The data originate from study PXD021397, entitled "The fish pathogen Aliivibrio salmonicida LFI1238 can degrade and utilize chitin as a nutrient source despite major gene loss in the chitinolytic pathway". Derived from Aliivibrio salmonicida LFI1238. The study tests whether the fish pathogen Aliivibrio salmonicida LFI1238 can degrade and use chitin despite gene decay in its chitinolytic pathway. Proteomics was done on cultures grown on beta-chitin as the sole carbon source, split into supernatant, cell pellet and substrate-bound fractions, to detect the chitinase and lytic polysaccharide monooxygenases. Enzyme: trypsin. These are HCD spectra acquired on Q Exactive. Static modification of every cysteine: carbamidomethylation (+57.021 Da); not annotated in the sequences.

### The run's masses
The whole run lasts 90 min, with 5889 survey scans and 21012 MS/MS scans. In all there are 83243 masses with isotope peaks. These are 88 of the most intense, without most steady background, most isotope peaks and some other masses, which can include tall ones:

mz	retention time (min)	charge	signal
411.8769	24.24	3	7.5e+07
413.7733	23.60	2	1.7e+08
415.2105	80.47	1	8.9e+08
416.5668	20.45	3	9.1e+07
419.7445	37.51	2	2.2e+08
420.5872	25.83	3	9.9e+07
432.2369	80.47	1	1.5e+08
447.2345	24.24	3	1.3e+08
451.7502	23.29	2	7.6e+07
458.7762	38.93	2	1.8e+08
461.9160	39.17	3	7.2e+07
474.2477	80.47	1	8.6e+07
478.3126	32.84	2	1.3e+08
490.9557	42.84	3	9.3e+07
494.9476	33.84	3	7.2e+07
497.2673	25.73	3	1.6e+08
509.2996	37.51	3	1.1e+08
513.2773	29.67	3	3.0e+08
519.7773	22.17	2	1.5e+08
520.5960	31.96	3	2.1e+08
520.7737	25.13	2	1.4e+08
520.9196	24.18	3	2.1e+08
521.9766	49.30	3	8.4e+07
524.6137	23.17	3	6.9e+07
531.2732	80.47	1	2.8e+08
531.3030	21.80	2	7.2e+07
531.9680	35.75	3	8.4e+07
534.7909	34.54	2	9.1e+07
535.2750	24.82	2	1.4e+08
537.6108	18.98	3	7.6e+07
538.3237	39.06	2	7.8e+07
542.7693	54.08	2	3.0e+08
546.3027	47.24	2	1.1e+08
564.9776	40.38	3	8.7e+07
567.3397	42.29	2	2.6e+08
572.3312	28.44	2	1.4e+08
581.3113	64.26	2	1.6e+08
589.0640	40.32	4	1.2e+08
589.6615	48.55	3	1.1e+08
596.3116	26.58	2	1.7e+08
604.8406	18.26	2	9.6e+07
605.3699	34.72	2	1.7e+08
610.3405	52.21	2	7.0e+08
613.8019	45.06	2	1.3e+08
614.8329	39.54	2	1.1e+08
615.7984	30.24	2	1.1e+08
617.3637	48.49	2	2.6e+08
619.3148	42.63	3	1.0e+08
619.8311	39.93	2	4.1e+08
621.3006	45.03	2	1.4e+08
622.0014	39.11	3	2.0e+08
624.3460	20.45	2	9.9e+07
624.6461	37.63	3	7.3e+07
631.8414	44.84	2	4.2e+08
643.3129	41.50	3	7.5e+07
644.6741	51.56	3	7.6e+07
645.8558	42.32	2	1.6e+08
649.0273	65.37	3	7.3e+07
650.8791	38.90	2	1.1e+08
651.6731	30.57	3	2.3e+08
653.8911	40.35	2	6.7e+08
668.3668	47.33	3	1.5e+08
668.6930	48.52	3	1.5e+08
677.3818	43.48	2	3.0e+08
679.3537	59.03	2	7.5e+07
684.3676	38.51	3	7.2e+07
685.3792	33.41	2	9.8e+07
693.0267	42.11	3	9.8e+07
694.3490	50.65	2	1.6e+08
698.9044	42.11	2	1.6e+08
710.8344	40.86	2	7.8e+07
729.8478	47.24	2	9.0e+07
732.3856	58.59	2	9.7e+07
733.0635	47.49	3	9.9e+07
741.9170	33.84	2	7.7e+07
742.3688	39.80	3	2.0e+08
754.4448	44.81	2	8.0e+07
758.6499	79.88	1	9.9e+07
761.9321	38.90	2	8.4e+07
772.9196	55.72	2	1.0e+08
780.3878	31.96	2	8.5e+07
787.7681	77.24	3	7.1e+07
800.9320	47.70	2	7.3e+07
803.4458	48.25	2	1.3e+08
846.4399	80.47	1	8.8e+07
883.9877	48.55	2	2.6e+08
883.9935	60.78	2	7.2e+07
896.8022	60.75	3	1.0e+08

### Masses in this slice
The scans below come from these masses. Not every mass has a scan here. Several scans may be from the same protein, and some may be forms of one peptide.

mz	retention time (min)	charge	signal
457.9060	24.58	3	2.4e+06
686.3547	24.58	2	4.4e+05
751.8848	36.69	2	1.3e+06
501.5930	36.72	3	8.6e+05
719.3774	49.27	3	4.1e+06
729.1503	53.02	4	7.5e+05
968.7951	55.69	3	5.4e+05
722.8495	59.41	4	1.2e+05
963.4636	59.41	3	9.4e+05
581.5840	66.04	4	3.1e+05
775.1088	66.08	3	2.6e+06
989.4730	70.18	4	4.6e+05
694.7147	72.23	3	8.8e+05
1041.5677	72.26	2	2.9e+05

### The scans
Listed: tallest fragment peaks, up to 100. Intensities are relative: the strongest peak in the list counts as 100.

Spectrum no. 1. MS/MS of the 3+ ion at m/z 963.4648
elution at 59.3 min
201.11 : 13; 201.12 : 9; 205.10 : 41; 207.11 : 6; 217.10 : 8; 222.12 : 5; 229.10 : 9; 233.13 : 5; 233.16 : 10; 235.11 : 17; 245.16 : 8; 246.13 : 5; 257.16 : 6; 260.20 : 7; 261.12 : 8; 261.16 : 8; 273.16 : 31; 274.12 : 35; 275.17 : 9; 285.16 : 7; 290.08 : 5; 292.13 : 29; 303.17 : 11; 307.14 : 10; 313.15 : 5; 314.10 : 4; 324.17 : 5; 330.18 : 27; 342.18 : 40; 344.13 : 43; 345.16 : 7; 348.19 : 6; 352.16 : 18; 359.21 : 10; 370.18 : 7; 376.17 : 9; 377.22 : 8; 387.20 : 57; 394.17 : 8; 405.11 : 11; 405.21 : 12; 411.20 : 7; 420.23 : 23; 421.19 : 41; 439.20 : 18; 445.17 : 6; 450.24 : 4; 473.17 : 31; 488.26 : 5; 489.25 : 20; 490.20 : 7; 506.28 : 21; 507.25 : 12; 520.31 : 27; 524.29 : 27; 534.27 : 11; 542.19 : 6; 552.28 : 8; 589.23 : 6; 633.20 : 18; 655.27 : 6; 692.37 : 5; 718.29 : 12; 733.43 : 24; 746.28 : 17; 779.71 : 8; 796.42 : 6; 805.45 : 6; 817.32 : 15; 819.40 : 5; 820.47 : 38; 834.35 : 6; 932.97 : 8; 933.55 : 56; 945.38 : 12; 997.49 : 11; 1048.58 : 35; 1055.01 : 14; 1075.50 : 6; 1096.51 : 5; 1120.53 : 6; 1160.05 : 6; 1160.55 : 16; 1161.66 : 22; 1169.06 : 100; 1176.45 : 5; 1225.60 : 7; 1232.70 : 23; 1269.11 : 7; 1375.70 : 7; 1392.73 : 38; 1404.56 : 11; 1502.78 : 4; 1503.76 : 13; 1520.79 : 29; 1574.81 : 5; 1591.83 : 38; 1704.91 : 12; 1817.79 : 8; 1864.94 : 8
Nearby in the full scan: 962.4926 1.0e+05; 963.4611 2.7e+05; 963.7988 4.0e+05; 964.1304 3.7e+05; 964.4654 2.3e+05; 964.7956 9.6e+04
First choice: FGFSLPMDECLAQCALDLSGRPYLK - 99%
Ions assigned: {"y20++": 1169.06, "y8": 933.55, "int. PMD": 344.13, "b2": 205.10, "b4-H2O": 421.19, "y12": 1392.73, "y7": 820.47, "y14": 1591.83, "int. GFS-H2O": 274.12, "y9": 1048.58, "int. PMDE": 473.17, "y13": 1520.79, "int. GFS": 292.13, "y4": 520.31, "a5": 524.29, "int. FSL-H2O": 330.18, "y6": 733.43, "y11": 1232.70, "y10": 1161.66, "int. PMDEC": 633.20, "b3": 352.16, "b4": 439.20, "int. FS": 235.11, "int. PMDECL": 746.28, "y20-NH3++": 1160.55, "y18++": 1055.01, "int. PM-CO": 201.11, "y13-NH3": 1503.76, "int. GFSL": 405.21, "y15": 1704.91, "b5-H2O": 534.27, "y17++": 997.49, "int. DEC": 405.11, "int. PM": 229.10, "int. SL": 201.12, "int. PY": 261.12, "y16++": 932.97, "y16": 1864.94, "b5": 552.28, "int. FS-H2O": 217.10, "a4": 411.20, "int. CLA": 345.16, "y2": 260.20, "y21++": 1225.60, "y22++": 1269.11, "y12-NH3": 1375.70, "y20-H2O++": 1160.05, "y19++": 1120.53, "y14++": 796.42, "int. FSL": 348.19, "int. FS-CO": 207.11, "a3": 324.17, "int. PY-CO": 233.13, "int. EC": 290.08, "y14-NH3": 1574.81, "y13-H2O": 1502.78}

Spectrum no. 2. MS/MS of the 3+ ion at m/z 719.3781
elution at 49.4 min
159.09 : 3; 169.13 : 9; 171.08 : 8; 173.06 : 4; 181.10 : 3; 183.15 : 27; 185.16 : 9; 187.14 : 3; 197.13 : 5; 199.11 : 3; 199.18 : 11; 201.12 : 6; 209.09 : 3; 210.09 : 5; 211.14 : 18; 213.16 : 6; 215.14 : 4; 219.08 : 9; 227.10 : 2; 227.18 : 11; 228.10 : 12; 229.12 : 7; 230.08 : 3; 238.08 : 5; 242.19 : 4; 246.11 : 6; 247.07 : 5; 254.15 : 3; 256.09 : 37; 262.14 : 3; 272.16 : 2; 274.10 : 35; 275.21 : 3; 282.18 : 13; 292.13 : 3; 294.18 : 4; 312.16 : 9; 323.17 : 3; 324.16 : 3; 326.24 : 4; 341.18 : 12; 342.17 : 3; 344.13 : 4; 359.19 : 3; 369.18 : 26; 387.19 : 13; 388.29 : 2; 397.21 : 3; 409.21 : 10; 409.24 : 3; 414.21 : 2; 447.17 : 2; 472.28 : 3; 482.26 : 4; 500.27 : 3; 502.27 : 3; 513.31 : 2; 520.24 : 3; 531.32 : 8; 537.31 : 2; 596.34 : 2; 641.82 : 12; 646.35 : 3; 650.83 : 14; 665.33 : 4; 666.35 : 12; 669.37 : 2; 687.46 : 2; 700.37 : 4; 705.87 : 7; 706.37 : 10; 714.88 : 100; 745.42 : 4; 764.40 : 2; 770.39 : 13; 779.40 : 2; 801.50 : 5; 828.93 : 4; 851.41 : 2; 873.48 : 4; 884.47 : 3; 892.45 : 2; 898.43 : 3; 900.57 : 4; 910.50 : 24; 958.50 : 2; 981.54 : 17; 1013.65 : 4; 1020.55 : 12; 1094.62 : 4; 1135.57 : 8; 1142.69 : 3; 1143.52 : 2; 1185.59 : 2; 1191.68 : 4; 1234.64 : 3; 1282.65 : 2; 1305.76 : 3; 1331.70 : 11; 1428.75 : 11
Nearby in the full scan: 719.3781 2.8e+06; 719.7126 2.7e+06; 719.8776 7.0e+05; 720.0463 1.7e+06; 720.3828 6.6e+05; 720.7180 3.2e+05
First choice: DGTLIVEPPVDFQVDRLDK - 99%
Ions assigned: {"y12++": 714.88, "b3-H2O": 256.09, "b3": 274.10, "b4-H2O": 369.18, "b4": 387.19, "y13-H2O++": 770.39, "y11++": 666.35, "y8": 1020.55, "y11": 1331.70, "int. LI": 227.18, "y12": 1428.75, "int. LI-CO": 199.18, "int. PPVD": 409.21, "y12-H2O++ 13C": 706.37, "int. PV-CO": 169.13, "int. IV-CO": 185.16, "int. PVD": 312.16, "y9": 1135.57, "y4": 531.32, "y12-H2O++": 705.87, "int. VE": 229.12, "int. IV": 213.16, "int. VE-CO": 201.12, "a3": 246.11, "int. PV": 197.13, "y6": 745.42, "y14++": 828.93, "y7": 873.48, "int. LIV": 326.24, "b5-H2O": 482.26, "int. PPV": 294.18, "b2": 173.06, "int. TL": 215.14, "a4": 359.19, "y8-NH3++": 502.27, "a5": 472.28, "b5": 500.27, "int. TL-CO": 187.14, "y10": 1234.64, "int. GTL-H2O": 254.15, "int. EP-CO": 199.11, "y5": 646.35, "int. EP-H2O": 209.09, "int. EPP": 324.16, "y2": 262.14, "y13++": 779.40, "int. GTL": 272.16, "y4-H2O": 513.31, "int. EP": 227.10}
Probable co-eluting peptide: IKSTEEYYELVNWLLKK (3+), giving b2 242.19, y2 275.21, y3 388.29, y5 687.46, y6 801.50, b7 851.41, y7 900.57, y8 1013.65, y9 1142.69, b9 1143.52, y10 1305.76

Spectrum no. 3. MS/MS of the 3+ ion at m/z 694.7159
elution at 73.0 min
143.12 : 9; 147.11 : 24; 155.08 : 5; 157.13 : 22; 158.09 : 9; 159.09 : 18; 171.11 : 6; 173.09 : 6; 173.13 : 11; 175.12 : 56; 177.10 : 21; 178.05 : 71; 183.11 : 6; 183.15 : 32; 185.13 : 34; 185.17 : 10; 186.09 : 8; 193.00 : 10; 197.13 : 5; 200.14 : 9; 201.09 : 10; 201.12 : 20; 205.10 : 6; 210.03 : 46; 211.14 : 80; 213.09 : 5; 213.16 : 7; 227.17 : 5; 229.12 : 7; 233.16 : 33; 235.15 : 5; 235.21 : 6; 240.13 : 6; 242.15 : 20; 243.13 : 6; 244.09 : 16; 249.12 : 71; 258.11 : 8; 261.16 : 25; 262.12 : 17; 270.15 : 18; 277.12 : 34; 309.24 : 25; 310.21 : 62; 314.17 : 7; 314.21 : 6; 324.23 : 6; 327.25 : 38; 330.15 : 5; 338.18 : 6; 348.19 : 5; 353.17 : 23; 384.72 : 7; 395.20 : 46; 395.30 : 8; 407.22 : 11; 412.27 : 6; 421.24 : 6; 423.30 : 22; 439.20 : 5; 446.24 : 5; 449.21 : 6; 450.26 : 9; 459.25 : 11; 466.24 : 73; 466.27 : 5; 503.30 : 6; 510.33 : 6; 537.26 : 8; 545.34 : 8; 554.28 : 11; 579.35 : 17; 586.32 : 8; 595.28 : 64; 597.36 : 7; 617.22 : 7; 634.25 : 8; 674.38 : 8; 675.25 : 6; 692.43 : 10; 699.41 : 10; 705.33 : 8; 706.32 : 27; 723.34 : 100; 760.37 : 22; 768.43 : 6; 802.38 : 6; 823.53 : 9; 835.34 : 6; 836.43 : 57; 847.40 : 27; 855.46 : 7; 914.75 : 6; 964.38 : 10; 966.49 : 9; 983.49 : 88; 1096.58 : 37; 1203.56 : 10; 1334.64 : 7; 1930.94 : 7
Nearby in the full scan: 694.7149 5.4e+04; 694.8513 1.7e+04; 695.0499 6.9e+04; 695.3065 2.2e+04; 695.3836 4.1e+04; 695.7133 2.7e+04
First choice: FEPLVISSLLFLQEAGYR - 99%
Ions assigned: {"y6": 723.34, "y8": 983.49, "y4": 466.24, "a2": 249.12, "y5": 595.28, "int. PLV": 310.21, "y7": 836.43, "y1": 175.12, "y3": 395.20, "y9": 1096.58, "b2": 277.12, "y6-NH3": 706.32, "y6-H2O++": 353.17, "int. PLVI": 423.30, "b6": 699.41, "y1-NH3": 158.09, "y6-H2O": 705.33, "int. EAG": 258.11, "b5": 586.32, "int. PLVISS": 597.36, "b8-H2O": 855.46, "int. PLVIS": 510.33, "y2": 338.18, "b7-H2O": 768.43, "y4-NH3": 449.21, "int. SLL": 314.21}

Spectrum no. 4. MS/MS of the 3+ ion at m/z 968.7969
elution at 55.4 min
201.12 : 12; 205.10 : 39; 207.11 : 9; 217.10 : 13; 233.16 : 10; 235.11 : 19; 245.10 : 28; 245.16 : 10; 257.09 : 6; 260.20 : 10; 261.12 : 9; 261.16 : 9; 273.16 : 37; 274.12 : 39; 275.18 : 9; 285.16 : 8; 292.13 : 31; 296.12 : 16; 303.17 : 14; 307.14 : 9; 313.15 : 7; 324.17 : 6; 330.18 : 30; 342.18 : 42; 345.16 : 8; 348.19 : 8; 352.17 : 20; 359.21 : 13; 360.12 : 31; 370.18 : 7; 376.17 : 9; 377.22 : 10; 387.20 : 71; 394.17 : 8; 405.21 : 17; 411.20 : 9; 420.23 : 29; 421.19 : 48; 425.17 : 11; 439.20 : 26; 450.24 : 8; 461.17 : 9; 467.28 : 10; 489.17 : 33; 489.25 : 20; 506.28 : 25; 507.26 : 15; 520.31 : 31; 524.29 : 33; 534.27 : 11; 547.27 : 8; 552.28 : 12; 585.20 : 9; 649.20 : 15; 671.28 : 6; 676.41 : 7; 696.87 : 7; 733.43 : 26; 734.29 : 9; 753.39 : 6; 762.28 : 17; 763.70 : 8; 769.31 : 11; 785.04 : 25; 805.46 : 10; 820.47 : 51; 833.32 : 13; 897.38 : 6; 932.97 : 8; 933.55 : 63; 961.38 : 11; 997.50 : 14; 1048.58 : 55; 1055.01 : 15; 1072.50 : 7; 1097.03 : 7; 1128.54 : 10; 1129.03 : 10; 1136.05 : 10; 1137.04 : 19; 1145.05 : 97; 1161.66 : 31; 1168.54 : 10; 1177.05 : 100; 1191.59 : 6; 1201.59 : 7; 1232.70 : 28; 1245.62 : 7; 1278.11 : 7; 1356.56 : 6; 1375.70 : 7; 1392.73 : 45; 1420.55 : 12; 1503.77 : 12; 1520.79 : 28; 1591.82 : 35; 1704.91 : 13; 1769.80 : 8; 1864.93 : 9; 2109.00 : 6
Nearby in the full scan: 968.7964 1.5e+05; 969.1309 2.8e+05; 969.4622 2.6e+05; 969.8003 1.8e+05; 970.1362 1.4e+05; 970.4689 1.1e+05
Relative to scan 1, this peptide measures about 16.00 Da heavier. Recurring here: that scan's y12, y13, y14, y15, y16, y16++, y17++ and y18++. Shifted by that mass, divided by the ion's charge: scan 1's y20++ to 1177.05.
First choice: FGFSLPM[+15.9949]DECLAQCALDLSGRPYLK - 99%
Ions assigned: {"y20++": 1177.05, "y20-CH4SO++": 1145.05, "y8": 933.55, "y9": 1048.58, "y7": 820.47, "b4-H2O": 421.19, "y12": 1392.73, "int. GFS-H2O": 274.12, "b2": 205.10, "y14": 1591.82, "a5": 524.29, "int. PM[+15.9949]DE": 489.17, "y10": 1161.66, "int. GFS": 292.13, "int. PM[+15.9949]D": 360.12, "y4": 520.31, "int. FSL-H2O": 330.18, "y11": 1232.70, "y13": 1520.79, "int. PM[+15.9949]": 245.10, "y6": 733.43, "b4": 439.20, "b3": 352.17, "int. FS": 235.11, "int. PM[+15.9949]DECL": 762.28, "int. GFSL": 405.21, "y18++": 1055.01, "int. PM[+15.9949]DEC": 649.20, "y17++": 997.50, "y15": 1704.91, "int. FS-H2O": 217.10, "int. SL": 201.12, "b5": 552.28, "y13-NH3": 1503.77, "b5-H2O": 534.27, "y20-NH3++": 1168.54, "y2": 260.20, "y8++": 467.28, "int. PY": 261.12, "y16": 1864.93, "a4": 411.20, "int. FS-CO": 207.11, "y16++": 932.97, "int. CLA": 345.16, "int. FSL": 348.19, "y12++": 696.87, "y12-NH3": 1375.70, "y5": 676.41, "a3": 324.17, "y18": 2109.00}

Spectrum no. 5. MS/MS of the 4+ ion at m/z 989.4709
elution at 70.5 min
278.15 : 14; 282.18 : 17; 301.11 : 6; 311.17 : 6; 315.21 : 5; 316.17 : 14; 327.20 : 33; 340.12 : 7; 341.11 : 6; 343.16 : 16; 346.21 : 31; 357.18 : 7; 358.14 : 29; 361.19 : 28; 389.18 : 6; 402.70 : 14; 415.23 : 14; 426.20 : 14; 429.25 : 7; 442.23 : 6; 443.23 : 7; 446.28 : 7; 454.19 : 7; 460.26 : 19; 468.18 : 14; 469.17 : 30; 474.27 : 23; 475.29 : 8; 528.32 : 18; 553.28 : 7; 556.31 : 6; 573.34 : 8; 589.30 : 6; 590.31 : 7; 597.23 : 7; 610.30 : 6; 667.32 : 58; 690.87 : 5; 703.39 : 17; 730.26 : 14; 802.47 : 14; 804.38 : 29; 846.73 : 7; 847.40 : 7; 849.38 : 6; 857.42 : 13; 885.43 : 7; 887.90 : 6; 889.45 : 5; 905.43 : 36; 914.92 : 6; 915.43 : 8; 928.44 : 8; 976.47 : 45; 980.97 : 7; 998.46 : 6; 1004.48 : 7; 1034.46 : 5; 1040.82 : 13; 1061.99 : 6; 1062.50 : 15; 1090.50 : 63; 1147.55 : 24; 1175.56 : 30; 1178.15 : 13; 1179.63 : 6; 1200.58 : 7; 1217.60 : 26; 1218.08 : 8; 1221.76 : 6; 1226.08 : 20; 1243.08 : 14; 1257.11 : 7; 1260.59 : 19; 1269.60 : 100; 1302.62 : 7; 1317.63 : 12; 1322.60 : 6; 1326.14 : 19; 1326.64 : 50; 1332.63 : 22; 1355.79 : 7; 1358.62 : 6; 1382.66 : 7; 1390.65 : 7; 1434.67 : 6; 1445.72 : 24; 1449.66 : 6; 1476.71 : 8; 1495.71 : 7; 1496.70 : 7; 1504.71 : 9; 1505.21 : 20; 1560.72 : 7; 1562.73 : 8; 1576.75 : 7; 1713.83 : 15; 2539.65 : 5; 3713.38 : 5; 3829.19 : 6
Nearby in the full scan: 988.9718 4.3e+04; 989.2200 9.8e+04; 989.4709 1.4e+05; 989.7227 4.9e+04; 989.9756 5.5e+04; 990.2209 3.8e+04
First choice: VFVNLDEQGGNEISTGLGFFDHMLDQIATHGGFQMK isolated at M+2 - 75%; or VFVNLDEQGGN[+0.9840]EISTGLGFFDHMLDQIATHGGFQMK isolated at M+1 - 10%; or VFVNLDEQ[+0.9840]GGNEISTGLGFFDHMLDQIATHGGFQMK isolated at M+1 - 10%
Ions assigned, assuming the first: {"y23++": 1269.60, "y19++": 1090.50, "y6": 667.32, "y24++ 13C": 1326.64, "y9": 976.47, "y8": 905.43, "int. VNL": 327.20, "b3": 346.21, "y21++": 1175.56, "y7": 804.38, "int. GGNE": 358.14, "int. FVN": 361.19, "y11": 1217.60, "y13": 1445.72, "int. FVNL": 474.27, "y12": 1332.63, "y22++": 1226.08, "y28++ 13C": 1505.21, "b4": 460.26, "y23-H2O++": 1260.59, "y24++": 1326.14, "int. NLD": 343.16, "y18++ 13C": 1062.50, "y15": 1713.83, "y7++": 402.70, "y2": 278.15, "y15++": 857.42, "y24-NH3++": 1317.63, "y28++": 1504.71, "b8-NH3": 928.44, "y16++ 13C": 915.43, "b5": 573.34, "y11-NH3": 1200.58, "y25++": 1390.65, "b4-NH3": 443.23, "int. NEI": 357.18, "y14": 1576.75, "y28-H2O++": 1495.71, "y4": 553.28, "y23+++": 846.73, "y5": 610.30, "b5-NH3": 556.31, "y18++": 1061.99, "int. VNLD": 442.23, "y3-NH3": 389.18, "int. GNE": 301.11, "y16++": 914.92}

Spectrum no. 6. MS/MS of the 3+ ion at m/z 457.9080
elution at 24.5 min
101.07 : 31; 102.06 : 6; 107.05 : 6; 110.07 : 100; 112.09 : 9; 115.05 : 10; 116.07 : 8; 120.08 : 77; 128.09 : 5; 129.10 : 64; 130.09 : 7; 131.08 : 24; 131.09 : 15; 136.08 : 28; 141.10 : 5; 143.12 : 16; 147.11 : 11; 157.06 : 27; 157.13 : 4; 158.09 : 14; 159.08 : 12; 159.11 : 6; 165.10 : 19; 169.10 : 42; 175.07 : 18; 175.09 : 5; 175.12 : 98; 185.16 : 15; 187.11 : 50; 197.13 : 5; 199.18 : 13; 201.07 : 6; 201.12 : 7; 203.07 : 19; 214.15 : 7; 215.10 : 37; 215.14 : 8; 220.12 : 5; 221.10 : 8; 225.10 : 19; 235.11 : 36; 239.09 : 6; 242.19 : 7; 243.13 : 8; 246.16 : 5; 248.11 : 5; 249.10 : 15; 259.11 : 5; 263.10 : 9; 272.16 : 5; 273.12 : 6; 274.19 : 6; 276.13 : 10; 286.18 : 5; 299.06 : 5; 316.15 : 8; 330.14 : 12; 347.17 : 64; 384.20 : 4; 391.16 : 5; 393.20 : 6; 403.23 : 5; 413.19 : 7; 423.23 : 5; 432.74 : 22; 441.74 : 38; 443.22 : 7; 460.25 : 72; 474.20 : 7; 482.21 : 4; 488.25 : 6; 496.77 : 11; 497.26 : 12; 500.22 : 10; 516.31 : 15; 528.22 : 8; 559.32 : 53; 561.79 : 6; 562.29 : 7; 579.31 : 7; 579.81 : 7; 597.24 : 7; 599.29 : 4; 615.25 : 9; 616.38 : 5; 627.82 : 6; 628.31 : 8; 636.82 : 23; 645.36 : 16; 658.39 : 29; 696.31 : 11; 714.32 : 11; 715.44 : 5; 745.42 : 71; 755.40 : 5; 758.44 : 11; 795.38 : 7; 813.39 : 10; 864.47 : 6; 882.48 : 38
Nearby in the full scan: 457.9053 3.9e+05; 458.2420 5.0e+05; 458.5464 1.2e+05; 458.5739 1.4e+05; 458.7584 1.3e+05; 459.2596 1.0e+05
First choice: VDFQHSVVIGDR - 90%
Ions assigned: {"Imm-H": 110.07, "y1": 175.12, "Imm-F": 120.08, "y4": 460.25, "y7": 745.42, "y3": 347.17, "y5": 559.32, "a2": 187.11, "y8": 882.48, "y8++": 441.74, "b2": 215.10, "int. DF-CO": 235.11, "Imm-Q": 101.07, "y6": 658.39, "y11++": 636.82, "y8-H2O++": 432.74, "int. HS": 225.10, "y1-NH3": 158.09, "y3-NH3": 330.14, "y9-H2O++ 13C": 497.26, "b6-H2O": 696.31, "y9-H2O++": 496.77, "b6": 714.32, "int. FQ": 276.13, "int. FQHS": 500.22, "b7": 813.39, "int. DF": 263.10, "Imm-R-NH3": 112.09, "int. DFQH": 528.22, "y11-NH3++": 628.31, "y10++ 13C": 579.81, "b7-H2O": 795.38, "y10++": 579.31, "int. FQH": 413.19, "y4-NH3": 443.22, "y11-H2O++": 627.82, "y2-NH3": 273.12, "y8-H2O": 864.47, "int. HSVV": 423.23, "int. SVV": 286.18, "int. DFQ": 391.16, "b11++": 599.29}
Probable co-eluting peptide: SALEIEVR (2+), giving b2 159.08, b3 272.16, y2 274.19, y3 403.23, y4 516.31, y5 645.36, y6 758.44

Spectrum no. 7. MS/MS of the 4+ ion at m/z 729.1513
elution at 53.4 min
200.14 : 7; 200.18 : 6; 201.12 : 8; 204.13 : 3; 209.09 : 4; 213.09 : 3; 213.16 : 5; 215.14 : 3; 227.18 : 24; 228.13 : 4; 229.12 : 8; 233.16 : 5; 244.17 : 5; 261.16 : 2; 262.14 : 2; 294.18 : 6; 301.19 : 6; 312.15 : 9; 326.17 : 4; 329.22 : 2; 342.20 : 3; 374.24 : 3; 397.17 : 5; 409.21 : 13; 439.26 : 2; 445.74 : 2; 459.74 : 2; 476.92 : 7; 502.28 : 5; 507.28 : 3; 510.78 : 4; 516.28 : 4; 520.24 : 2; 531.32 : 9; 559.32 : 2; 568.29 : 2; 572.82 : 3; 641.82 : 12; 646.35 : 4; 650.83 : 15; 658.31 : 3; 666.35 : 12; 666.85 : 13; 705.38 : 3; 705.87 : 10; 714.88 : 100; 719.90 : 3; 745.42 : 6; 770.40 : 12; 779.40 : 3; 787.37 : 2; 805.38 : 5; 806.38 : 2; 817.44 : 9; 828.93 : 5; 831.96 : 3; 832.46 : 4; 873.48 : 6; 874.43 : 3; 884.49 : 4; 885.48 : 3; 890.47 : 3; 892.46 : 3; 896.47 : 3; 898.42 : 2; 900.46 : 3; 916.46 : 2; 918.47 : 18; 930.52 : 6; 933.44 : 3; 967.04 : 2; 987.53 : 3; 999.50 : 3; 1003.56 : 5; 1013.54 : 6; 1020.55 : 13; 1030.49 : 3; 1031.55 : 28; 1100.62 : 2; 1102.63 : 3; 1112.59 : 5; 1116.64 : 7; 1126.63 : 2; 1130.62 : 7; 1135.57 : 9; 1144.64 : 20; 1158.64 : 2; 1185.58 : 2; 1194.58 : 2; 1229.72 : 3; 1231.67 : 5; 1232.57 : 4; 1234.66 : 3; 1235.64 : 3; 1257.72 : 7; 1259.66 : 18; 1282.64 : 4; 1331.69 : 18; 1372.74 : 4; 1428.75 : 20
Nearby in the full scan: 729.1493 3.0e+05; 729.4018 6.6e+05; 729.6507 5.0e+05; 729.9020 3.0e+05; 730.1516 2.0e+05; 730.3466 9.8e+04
Compared with scan 2, this peptide measures about 757.46 Da heavier. Shared peaks include that scan's y8, y9, y11, y11++, y12, y12++, y13++ and y14++. Shifted by that mass: that scan's b3 to 1031.55 (b9 here), b4 to 1144.64 (b10 here), b5 to 1257.72 (b11 here).
First choice: ILFIDRDGTLIVEPPVDFQVDRLDK - 99%
Ions assigned: {"y12++": 714.88, "b9": 1031.55, "b2": 227.18, "b10": 1144.64, "y12": 1428.75, "y11": 1331.69, "y11++ 13C": 666.85, "y8": 1020.55, "int. PPVD": 409.21, "y11++": 666.35, "y13-H2O++": 770.40, "y12-H2O++": 705.87, "y4": 531.32, "y9": 1135.57, "int. PVD": 312.15, "int. ID": 229.12, "int. ID-CO": 201.12, "b11": 1257.72, "y12+++": 476.92, "int. QV-CO": 200.14, "a10": 1116.64, "b9-H2O": 1013.54, "int. PPV": 294.18, "y6": 745.42, "b7": 873.48, "int. IV": 213.16, "a9": 1003.56, "int. LF-CO": 233.16, "y14++": 828.93, "int. VEP": 326.17, "b15-NH3++ 13C": 832.46, "int. QV": 228.13, "y5": 646.35, "y8++": 510.78, "b9++": 516.28, "y23+++": 896.47, "b9-H2O++": 507.28, "b15-NH3++": 831.96, "a11": 1229.72, "y15++": 885.48, "int. TL": 215.14, "b10++": 572.82, "b3": 374.24, "y13++": 779.40, "int. IVE": 342.20, "y2": 262.14, "b10-H2O": 1126.63, "y9++": 568.29, "int. IVEP": 439.26, "int. LF": 261.16}

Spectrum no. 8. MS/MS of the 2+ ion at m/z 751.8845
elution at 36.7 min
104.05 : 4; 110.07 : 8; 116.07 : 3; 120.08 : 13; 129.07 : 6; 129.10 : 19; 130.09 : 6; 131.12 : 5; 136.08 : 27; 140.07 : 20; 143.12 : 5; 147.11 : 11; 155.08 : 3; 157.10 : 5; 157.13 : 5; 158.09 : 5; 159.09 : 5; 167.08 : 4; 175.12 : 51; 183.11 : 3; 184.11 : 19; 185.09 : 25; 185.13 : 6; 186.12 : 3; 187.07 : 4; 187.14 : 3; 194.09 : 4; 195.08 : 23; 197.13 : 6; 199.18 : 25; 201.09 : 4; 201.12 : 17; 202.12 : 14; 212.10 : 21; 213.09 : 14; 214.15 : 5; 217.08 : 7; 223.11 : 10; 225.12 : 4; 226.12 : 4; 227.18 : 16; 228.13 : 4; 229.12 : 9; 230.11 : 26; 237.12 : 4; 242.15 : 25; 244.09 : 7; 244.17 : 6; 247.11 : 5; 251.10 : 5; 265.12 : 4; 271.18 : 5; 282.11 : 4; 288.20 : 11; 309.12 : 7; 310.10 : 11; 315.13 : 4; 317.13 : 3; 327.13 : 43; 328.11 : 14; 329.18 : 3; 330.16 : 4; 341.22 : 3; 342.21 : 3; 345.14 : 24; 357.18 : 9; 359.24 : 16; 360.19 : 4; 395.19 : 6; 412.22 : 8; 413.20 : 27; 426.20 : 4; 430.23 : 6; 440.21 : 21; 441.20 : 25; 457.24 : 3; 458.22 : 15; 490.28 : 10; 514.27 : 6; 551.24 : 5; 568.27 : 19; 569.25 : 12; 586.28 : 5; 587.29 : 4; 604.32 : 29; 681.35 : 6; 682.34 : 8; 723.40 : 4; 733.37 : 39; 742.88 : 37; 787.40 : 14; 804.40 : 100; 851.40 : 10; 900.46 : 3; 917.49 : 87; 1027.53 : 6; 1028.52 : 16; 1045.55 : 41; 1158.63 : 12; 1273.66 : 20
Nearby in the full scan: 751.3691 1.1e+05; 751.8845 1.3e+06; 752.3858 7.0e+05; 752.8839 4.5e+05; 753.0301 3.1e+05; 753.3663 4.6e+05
First choice: QTDLQLAENMAIR - 99%
Ions assigned: {"y7": 804.40, "y8": 917.49, "y1": 175.12, "b3-H2O": 327.13, "y9": 1045.55, "y6": 733.37, "precursor-H2O++": 742.88, "y5": 604.32, "b2": 230.11, "b4-NH3": 441.20, "int. LQ": 242.15, "b3": 345.14, "b2-H2O": 212.10, "b4-H2O": 440.21, "y11": 1273.66, "b5-H2O": 568.27, "int. DL-CO": 201.12, "y3": 359.24, "y9-NH3": 1028.52, "b4": 458.22, "b2-NH3": 213.09, "b3-NH3": 328.11, "a2": 202.12, "b5-NH3": 569.25, "y10": 1158.63, "y2": 288.20, "y4": 490.28, "int. DL": 229.12, "int. DLQ": 357.18, "b6-NH3": 682.34, "int. EN": 244.09, "int. TD": 217.08, "y9-H2O++": 514.27, "a4": 430.23, "int. LA": 185.13, "b6-H2O": 681.35, "y9-H2O": 1027.53, "y2-NH3": 271.18, "int. LA-CO": 157.13, "b5": 586.28, "y1-NH3": 158.09, "int. LQ-CO": 214.15, "int. AEN": 315.13, "int. AE": 201.09, "y5-NH3": 587.29, "Imm-M": 104.05, "int. TDL": 330.16, "y8-NH3": 900.46, "y3-NH3": 342.21, "int. NMA": 317.13}

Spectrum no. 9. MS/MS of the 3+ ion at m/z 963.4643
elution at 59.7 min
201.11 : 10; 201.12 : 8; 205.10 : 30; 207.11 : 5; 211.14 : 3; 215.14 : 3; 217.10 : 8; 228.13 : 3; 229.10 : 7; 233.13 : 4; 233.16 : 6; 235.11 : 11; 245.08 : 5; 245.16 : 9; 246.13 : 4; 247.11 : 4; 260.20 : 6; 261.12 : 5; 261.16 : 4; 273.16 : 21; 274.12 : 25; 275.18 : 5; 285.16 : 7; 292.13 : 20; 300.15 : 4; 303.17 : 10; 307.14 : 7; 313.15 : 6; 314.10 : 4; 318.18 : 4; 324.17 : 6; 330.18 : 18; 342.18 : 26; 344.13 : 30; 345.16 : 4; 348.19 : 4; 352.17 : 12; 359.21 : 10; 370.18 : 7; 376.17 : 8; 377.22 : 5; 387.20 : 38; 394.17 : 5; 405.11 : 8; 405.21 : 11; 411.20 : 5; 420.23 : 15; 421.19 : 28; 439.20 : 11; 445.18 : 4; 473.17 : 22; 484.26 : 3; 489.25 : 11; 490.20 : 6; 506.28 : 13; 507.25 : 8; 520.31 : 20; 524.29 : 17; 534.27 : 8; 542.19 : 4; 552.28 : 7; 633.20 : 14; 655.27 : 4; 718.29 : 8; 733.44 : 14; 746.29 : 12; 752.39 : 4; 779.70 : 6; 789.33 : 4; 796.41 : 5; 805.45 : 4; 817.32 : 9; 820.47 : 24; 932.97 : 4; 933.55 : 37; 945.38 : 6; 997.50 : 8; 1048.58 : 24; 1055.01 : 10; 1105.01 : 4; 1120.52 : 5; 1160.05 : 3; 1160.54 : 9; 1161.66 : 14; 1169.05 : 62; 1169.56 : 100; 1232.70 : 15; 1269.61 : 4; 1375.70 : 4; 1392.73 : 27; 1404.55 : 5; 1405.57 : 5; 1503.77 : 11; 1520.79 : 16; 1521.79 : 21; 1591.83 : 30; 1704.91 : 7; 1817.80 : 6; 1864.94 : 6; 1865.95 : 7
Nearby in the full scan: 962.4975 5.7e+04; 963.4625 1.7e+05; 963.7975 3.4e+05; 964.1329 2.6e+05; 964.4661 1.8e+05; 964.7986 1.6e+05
Same precursor as scan 1 and at about the same time. Shared peaks include scan 1's y14++, y15, y16, y16++, y17++, y18++, y19++ and y20++.
First choice: FGFSLPMDECLAQCALDLSGRPYLK - 99%
Ions assigned: {"y20++ 13C": 1169.56, "y20++": 1169.05, "y8": 933.55, "int. PMD": 344.13, "y14": 1591.83, "b2": 205.10, "b4-H2O": 421.19, "y12": 1392.73, "int. GFS-H2O": 274.12, "y9": 1048.58, "y7": 820.47, "int. PMDE": 473.17, "y13 13C": 1521.79, "y4": 520.31, "int. GFS": 292.13, "int. FSL-H2O": 330.18, "a5": 524.29, "y13": 1520.79, "y11": 1232.70, "y6": 733.44, "y10": 1161.66, "int. PMDEC": 633.20, "int. PMDECL": 746.29, "b3": 352.17, "y13-NH3": 1503.77, "int. GFSL": 405.21, "b4": 439.20, "y18++": 1055.01, "y20-NH3++": 1160.54, "int. DEC": 405.11, "y17++": 997.50, "b5-H2O": 534.27, "y16 13C": 1865.95, "y15": 1704.91, "b5": 552.28, "a3": 324.17, "y2": 260.20, "y16": 1864.94, "y19++": 1120.52, "a4": 411.20, "y14++": 796.41, "int. CLA": 345.16, "y12-NH3": 1375.70, "int. FSL": 348.19, "y16++": 932.97, "int. ALD": 300.15, "y13-NH3++": 752.39, "y20-H2O++": 1160.05}

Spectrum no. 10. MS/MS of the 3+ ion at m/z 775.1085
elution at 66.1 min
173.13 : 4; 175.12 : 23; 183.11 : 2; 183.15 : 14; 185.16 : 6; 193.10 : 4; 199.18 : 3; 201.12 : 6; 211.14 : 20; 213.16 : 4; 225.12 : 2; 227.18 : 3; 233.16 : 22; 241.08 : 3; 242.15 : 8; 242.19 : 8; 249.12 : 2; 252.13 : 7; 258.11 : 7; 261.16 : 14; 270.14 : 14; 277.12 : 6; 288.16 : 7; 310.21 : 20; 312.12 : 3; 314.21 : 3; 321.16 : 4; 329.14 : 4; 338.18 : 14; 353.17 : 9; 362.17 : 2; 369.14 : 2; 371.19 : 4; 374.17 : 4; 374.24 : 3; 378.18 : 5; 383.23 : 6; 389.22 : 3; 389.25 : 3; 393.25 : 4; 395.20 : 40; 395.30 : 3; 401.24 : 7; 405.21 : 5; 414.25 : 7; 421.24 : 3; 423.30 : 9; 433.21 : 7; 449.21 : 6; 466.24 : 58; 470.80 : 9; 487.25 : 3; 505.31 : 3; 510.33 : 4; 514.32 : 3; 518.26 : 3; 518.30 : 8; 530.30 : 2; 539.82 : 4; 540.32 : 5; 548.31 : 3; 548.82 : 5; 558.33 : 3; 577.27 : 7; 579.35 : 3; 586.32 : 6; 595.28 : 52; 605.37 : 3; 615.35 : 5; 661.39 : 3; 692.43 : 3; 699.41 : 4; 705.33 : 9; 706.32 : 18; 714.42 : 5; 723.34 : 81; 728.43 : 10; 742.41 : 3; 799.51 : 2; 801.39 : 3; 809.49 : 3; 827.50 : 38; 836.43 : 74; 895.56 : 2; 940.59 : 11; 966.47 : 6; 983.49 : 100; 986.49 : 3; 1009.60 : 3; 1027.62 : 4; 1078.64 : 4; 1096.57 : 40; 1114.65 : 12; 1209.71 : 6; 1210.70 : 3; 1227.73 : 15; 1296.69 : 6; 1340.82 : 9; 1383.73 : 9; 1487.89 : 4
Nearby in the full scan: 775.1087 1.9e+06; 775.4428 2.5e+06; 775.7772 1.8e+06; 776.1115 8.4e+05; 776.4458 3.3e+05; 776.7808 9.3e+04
Against scan 3, this peptide measures about 241.18 Da heavier. Shared peaks include that scan's y1, y2, y3, y4, y5, y6, y7 and y8. Shifted by that mass: that scan's b2 to 518.30 (b4 here), b5 to 827.50 (b7 here), b6 to 940.59 (b8 here).
First choice: LKFEPLVISSLLFLQEAGYR - 99%
Ions assigned: {"y8": 983.49, "y6": 723.34, "y7": 836.43, "y4": 466.24, "y5": 595.28, "y3": 395.20, "b7": 827.50, "y1": 175.12, "int. LF-CO": 233.16, "int. PL": 211.14, "int. PLV": 310.21, "y6-NH3": 706.32, "b11": 1227.73, "y2": 338.18, "int. PL-CO": 183.15, "int. LF": 261.16, "int. ISS-H2O": 270.14, "b10": 1114.65, "b8": 940.59, "b6": 728.43, "b12": 1340.82, "b8++": 470.80, "y12": 1383.73, "y6-H2O++": 353.17, "int. PLVI": 423.30, "y6-H2O": 705.33, "b2": 242.19, "b4": 518.30, "int. LQ": 242.15, "int. ISS": 288.16, "int. QE": 258.11, "int. ISSL": 401.24, "b7++": 414.25, "y5-H2O": 577.27, "int. IS": 201.12, "int. FE": 277.12, "y11": 1296.69, "b11-H2O": 1209.71, "y8-NH3": 966.47, "int. LV-CO": 185.16, "y4-NH3": 449.21, "y3-NH3": 378.18, "int. KFE": 405.21, "b5": 615.35, "b10-H2O++": 548.82, "int. QEA": 329.14, "int. LQE": 371.19, "int. PLVIS": 510.33, "y2-NH3": 321.16, "int. IS-CO": 173.13, "int. FEP": 374.17, "b9": 1027.62, "b13": 1487.89, "int. LV": 213.16, "int. LL": 227.18, "b11-H2O++": 605.37, "b11-NH3": 1210.70, "b3": 389.25, "int. FEPL": 487.25, "int. FLQ": 389.22, "int. LLF": 374.24, "b9-H2O": 1009.60, "b7-H2O": 809.49, "b9-H2O++": 505.31, "int. FLQE": 518.26, "int. LL-CO": 199.18, "int. SLL": 314.21, "y6++": 362.17, "int. IS-H2O": 183.11, "int. FE-CO": 249.12, "a7": 799.51}

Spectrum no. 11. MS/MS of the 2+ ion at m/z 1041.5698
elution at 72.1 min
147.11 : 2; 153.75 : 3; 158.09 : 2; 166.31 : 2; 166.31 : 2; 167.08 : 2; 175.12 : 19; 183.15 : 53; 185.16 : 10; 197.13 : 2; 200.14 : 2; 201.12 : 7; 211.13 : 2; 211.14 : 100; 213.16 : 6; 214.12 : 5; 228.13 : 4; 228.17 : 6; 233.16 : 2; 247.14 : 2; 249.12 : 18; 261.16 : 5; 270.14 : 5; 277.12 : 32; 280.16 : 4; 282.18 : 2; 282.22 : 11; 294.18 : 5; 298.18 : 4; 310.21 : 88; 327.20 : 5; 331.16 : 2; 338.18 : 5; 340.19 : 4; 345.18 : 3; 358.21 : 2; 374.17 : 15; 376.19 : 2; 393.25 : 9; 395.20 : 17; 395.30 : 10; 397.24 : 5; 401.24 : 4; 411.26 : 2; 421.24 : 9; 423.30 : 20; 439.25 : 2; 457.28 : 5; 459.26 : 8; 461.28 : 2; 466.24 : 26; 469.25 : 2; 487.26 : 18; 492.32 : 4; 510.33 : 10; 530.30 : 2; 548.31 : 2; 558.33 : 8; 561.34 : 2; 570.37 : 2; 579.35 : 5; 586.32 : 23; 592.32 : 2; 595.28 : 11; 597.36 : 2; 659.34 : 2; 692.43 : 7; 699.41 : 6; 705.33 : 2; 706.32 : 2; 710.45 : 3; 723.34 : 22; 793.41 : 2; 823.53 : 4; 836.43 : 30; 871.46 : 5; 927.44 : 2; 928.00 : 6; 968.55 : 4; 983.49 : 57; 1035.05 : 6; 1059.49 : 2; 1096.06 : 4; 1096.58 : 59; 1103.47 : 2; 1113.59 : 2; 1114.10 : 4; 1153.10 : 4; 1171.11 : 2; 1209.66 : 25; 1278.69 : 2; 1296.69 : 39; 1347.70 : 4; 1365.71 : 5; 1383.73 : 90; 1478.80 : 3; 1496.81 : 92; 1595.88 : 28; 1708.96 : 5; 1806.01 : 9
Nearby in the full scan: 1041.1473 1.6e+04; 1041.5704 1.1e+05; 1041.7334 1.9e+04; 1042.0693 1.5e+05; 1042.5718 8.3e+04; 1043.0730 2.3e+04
Same neutral mass as scan 3, in a different charge state. Recurring here: scan 3's y2, y3, y4, y5, y6, y7, y8 and y9.
First choice: FEPLVISSLLFLQEAGYR - 99%
Ions assigned: {"int. PL": 211.14, "y13": 1496.81, "y12": 1383.73, "int. PLV": 310.21, "y9": 1096.58, "y8": 983.49, "int. PL-CO": 183.15, "y11": 1296.69, "b2": 277.12, "y7": 836.43, "y14": 1595.88, "y4": 466.24, "y10": 1209.66, "b5": 586.32, "y6": 723.34, "int. PLVI": 423.30, "y1": 175.12, "b4": 487.26, "a2": 249.12, "y3": 395.20, "b3": 374.17, "y5": 595.28, "int. PLVIS": 510.33, "int. LV-CO": 185.16, "y16": 1806.01, "a5": 558.33, "a4": 459.26, "int. IS": 201.12, "b6": 699.41, "int. LV": 213.16, "y12-H2O": 1365.71, "y2": 338.18, "int. LF": 261.16, "y15": 1708.96, "b9-H2O": 968.55, "int. EPL": 340.19, "int. ISSL": 401.24, "y13-H2O": 1478.80, "int. LF-CO": 233.16, "y6-H2O": 705.33, "int. PLVISS": 597.36, "int. EPLV": 439.25, "y11-H2O": 1278.69, "int. SLLF": 461.28, "y6-NH3": 706.32, "y1-NH3": 158.09, "b4-H2O": 469.25}

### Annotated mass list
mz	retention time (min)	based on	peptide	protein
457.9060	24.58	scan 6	VDFQHSVVIGDR	hisB
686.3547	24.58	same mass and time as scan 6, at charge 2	VDFQHSVVIGDR	hisB
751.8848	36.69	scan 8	QTDLQLAENMAIR	hisB
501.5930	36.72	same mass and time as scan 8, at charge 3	QTDLQLAENMAIR	hisB
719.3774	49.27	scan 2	DGTLIVEPPVDFQVDRLDK	hisB
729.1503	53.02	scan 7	ILFIDRDGTLIVEPPVDFQVDRLDK	hisB
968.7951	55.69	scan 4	FGFSLPM[+15.9949]DECLAQCALDLSGRPYLK	hisB
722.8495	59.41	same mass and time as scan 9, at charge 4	FGFSLPMDECLAQCALDLSGRPYLK	hisB
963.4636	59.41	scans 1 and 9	FGFSLPMDECLAQCALDLSGRPYLK	hisB
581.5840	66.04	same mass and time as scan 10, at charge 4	LKFEPLVISSLLFLQEAGYR	hisB
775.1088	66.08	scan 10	LKFEPLVISSLLFLQEAGYR	hisB
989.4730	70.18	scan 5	VFVNLDEQGGNEISTGLGFFDHMLDQIATHGGFQMK isolated at M+2 (uncertain)	hisB
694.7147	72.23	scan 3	FEPLVISSLLFLQEAGYR	hisB
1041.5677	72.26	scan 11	FEPLVISSLLFLQEAGYR	hisB

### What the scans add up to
- Scans 1, 2, 3, 4, 5, 6, 7, 8, 9, 10 and 11: 8 peptides of Histidine biosynthesis bifunctional protein HisB (hisB, B6EJ90). These scans cover residues 7-51, 122-146, 184-219 and 258-282 of its 357 residues.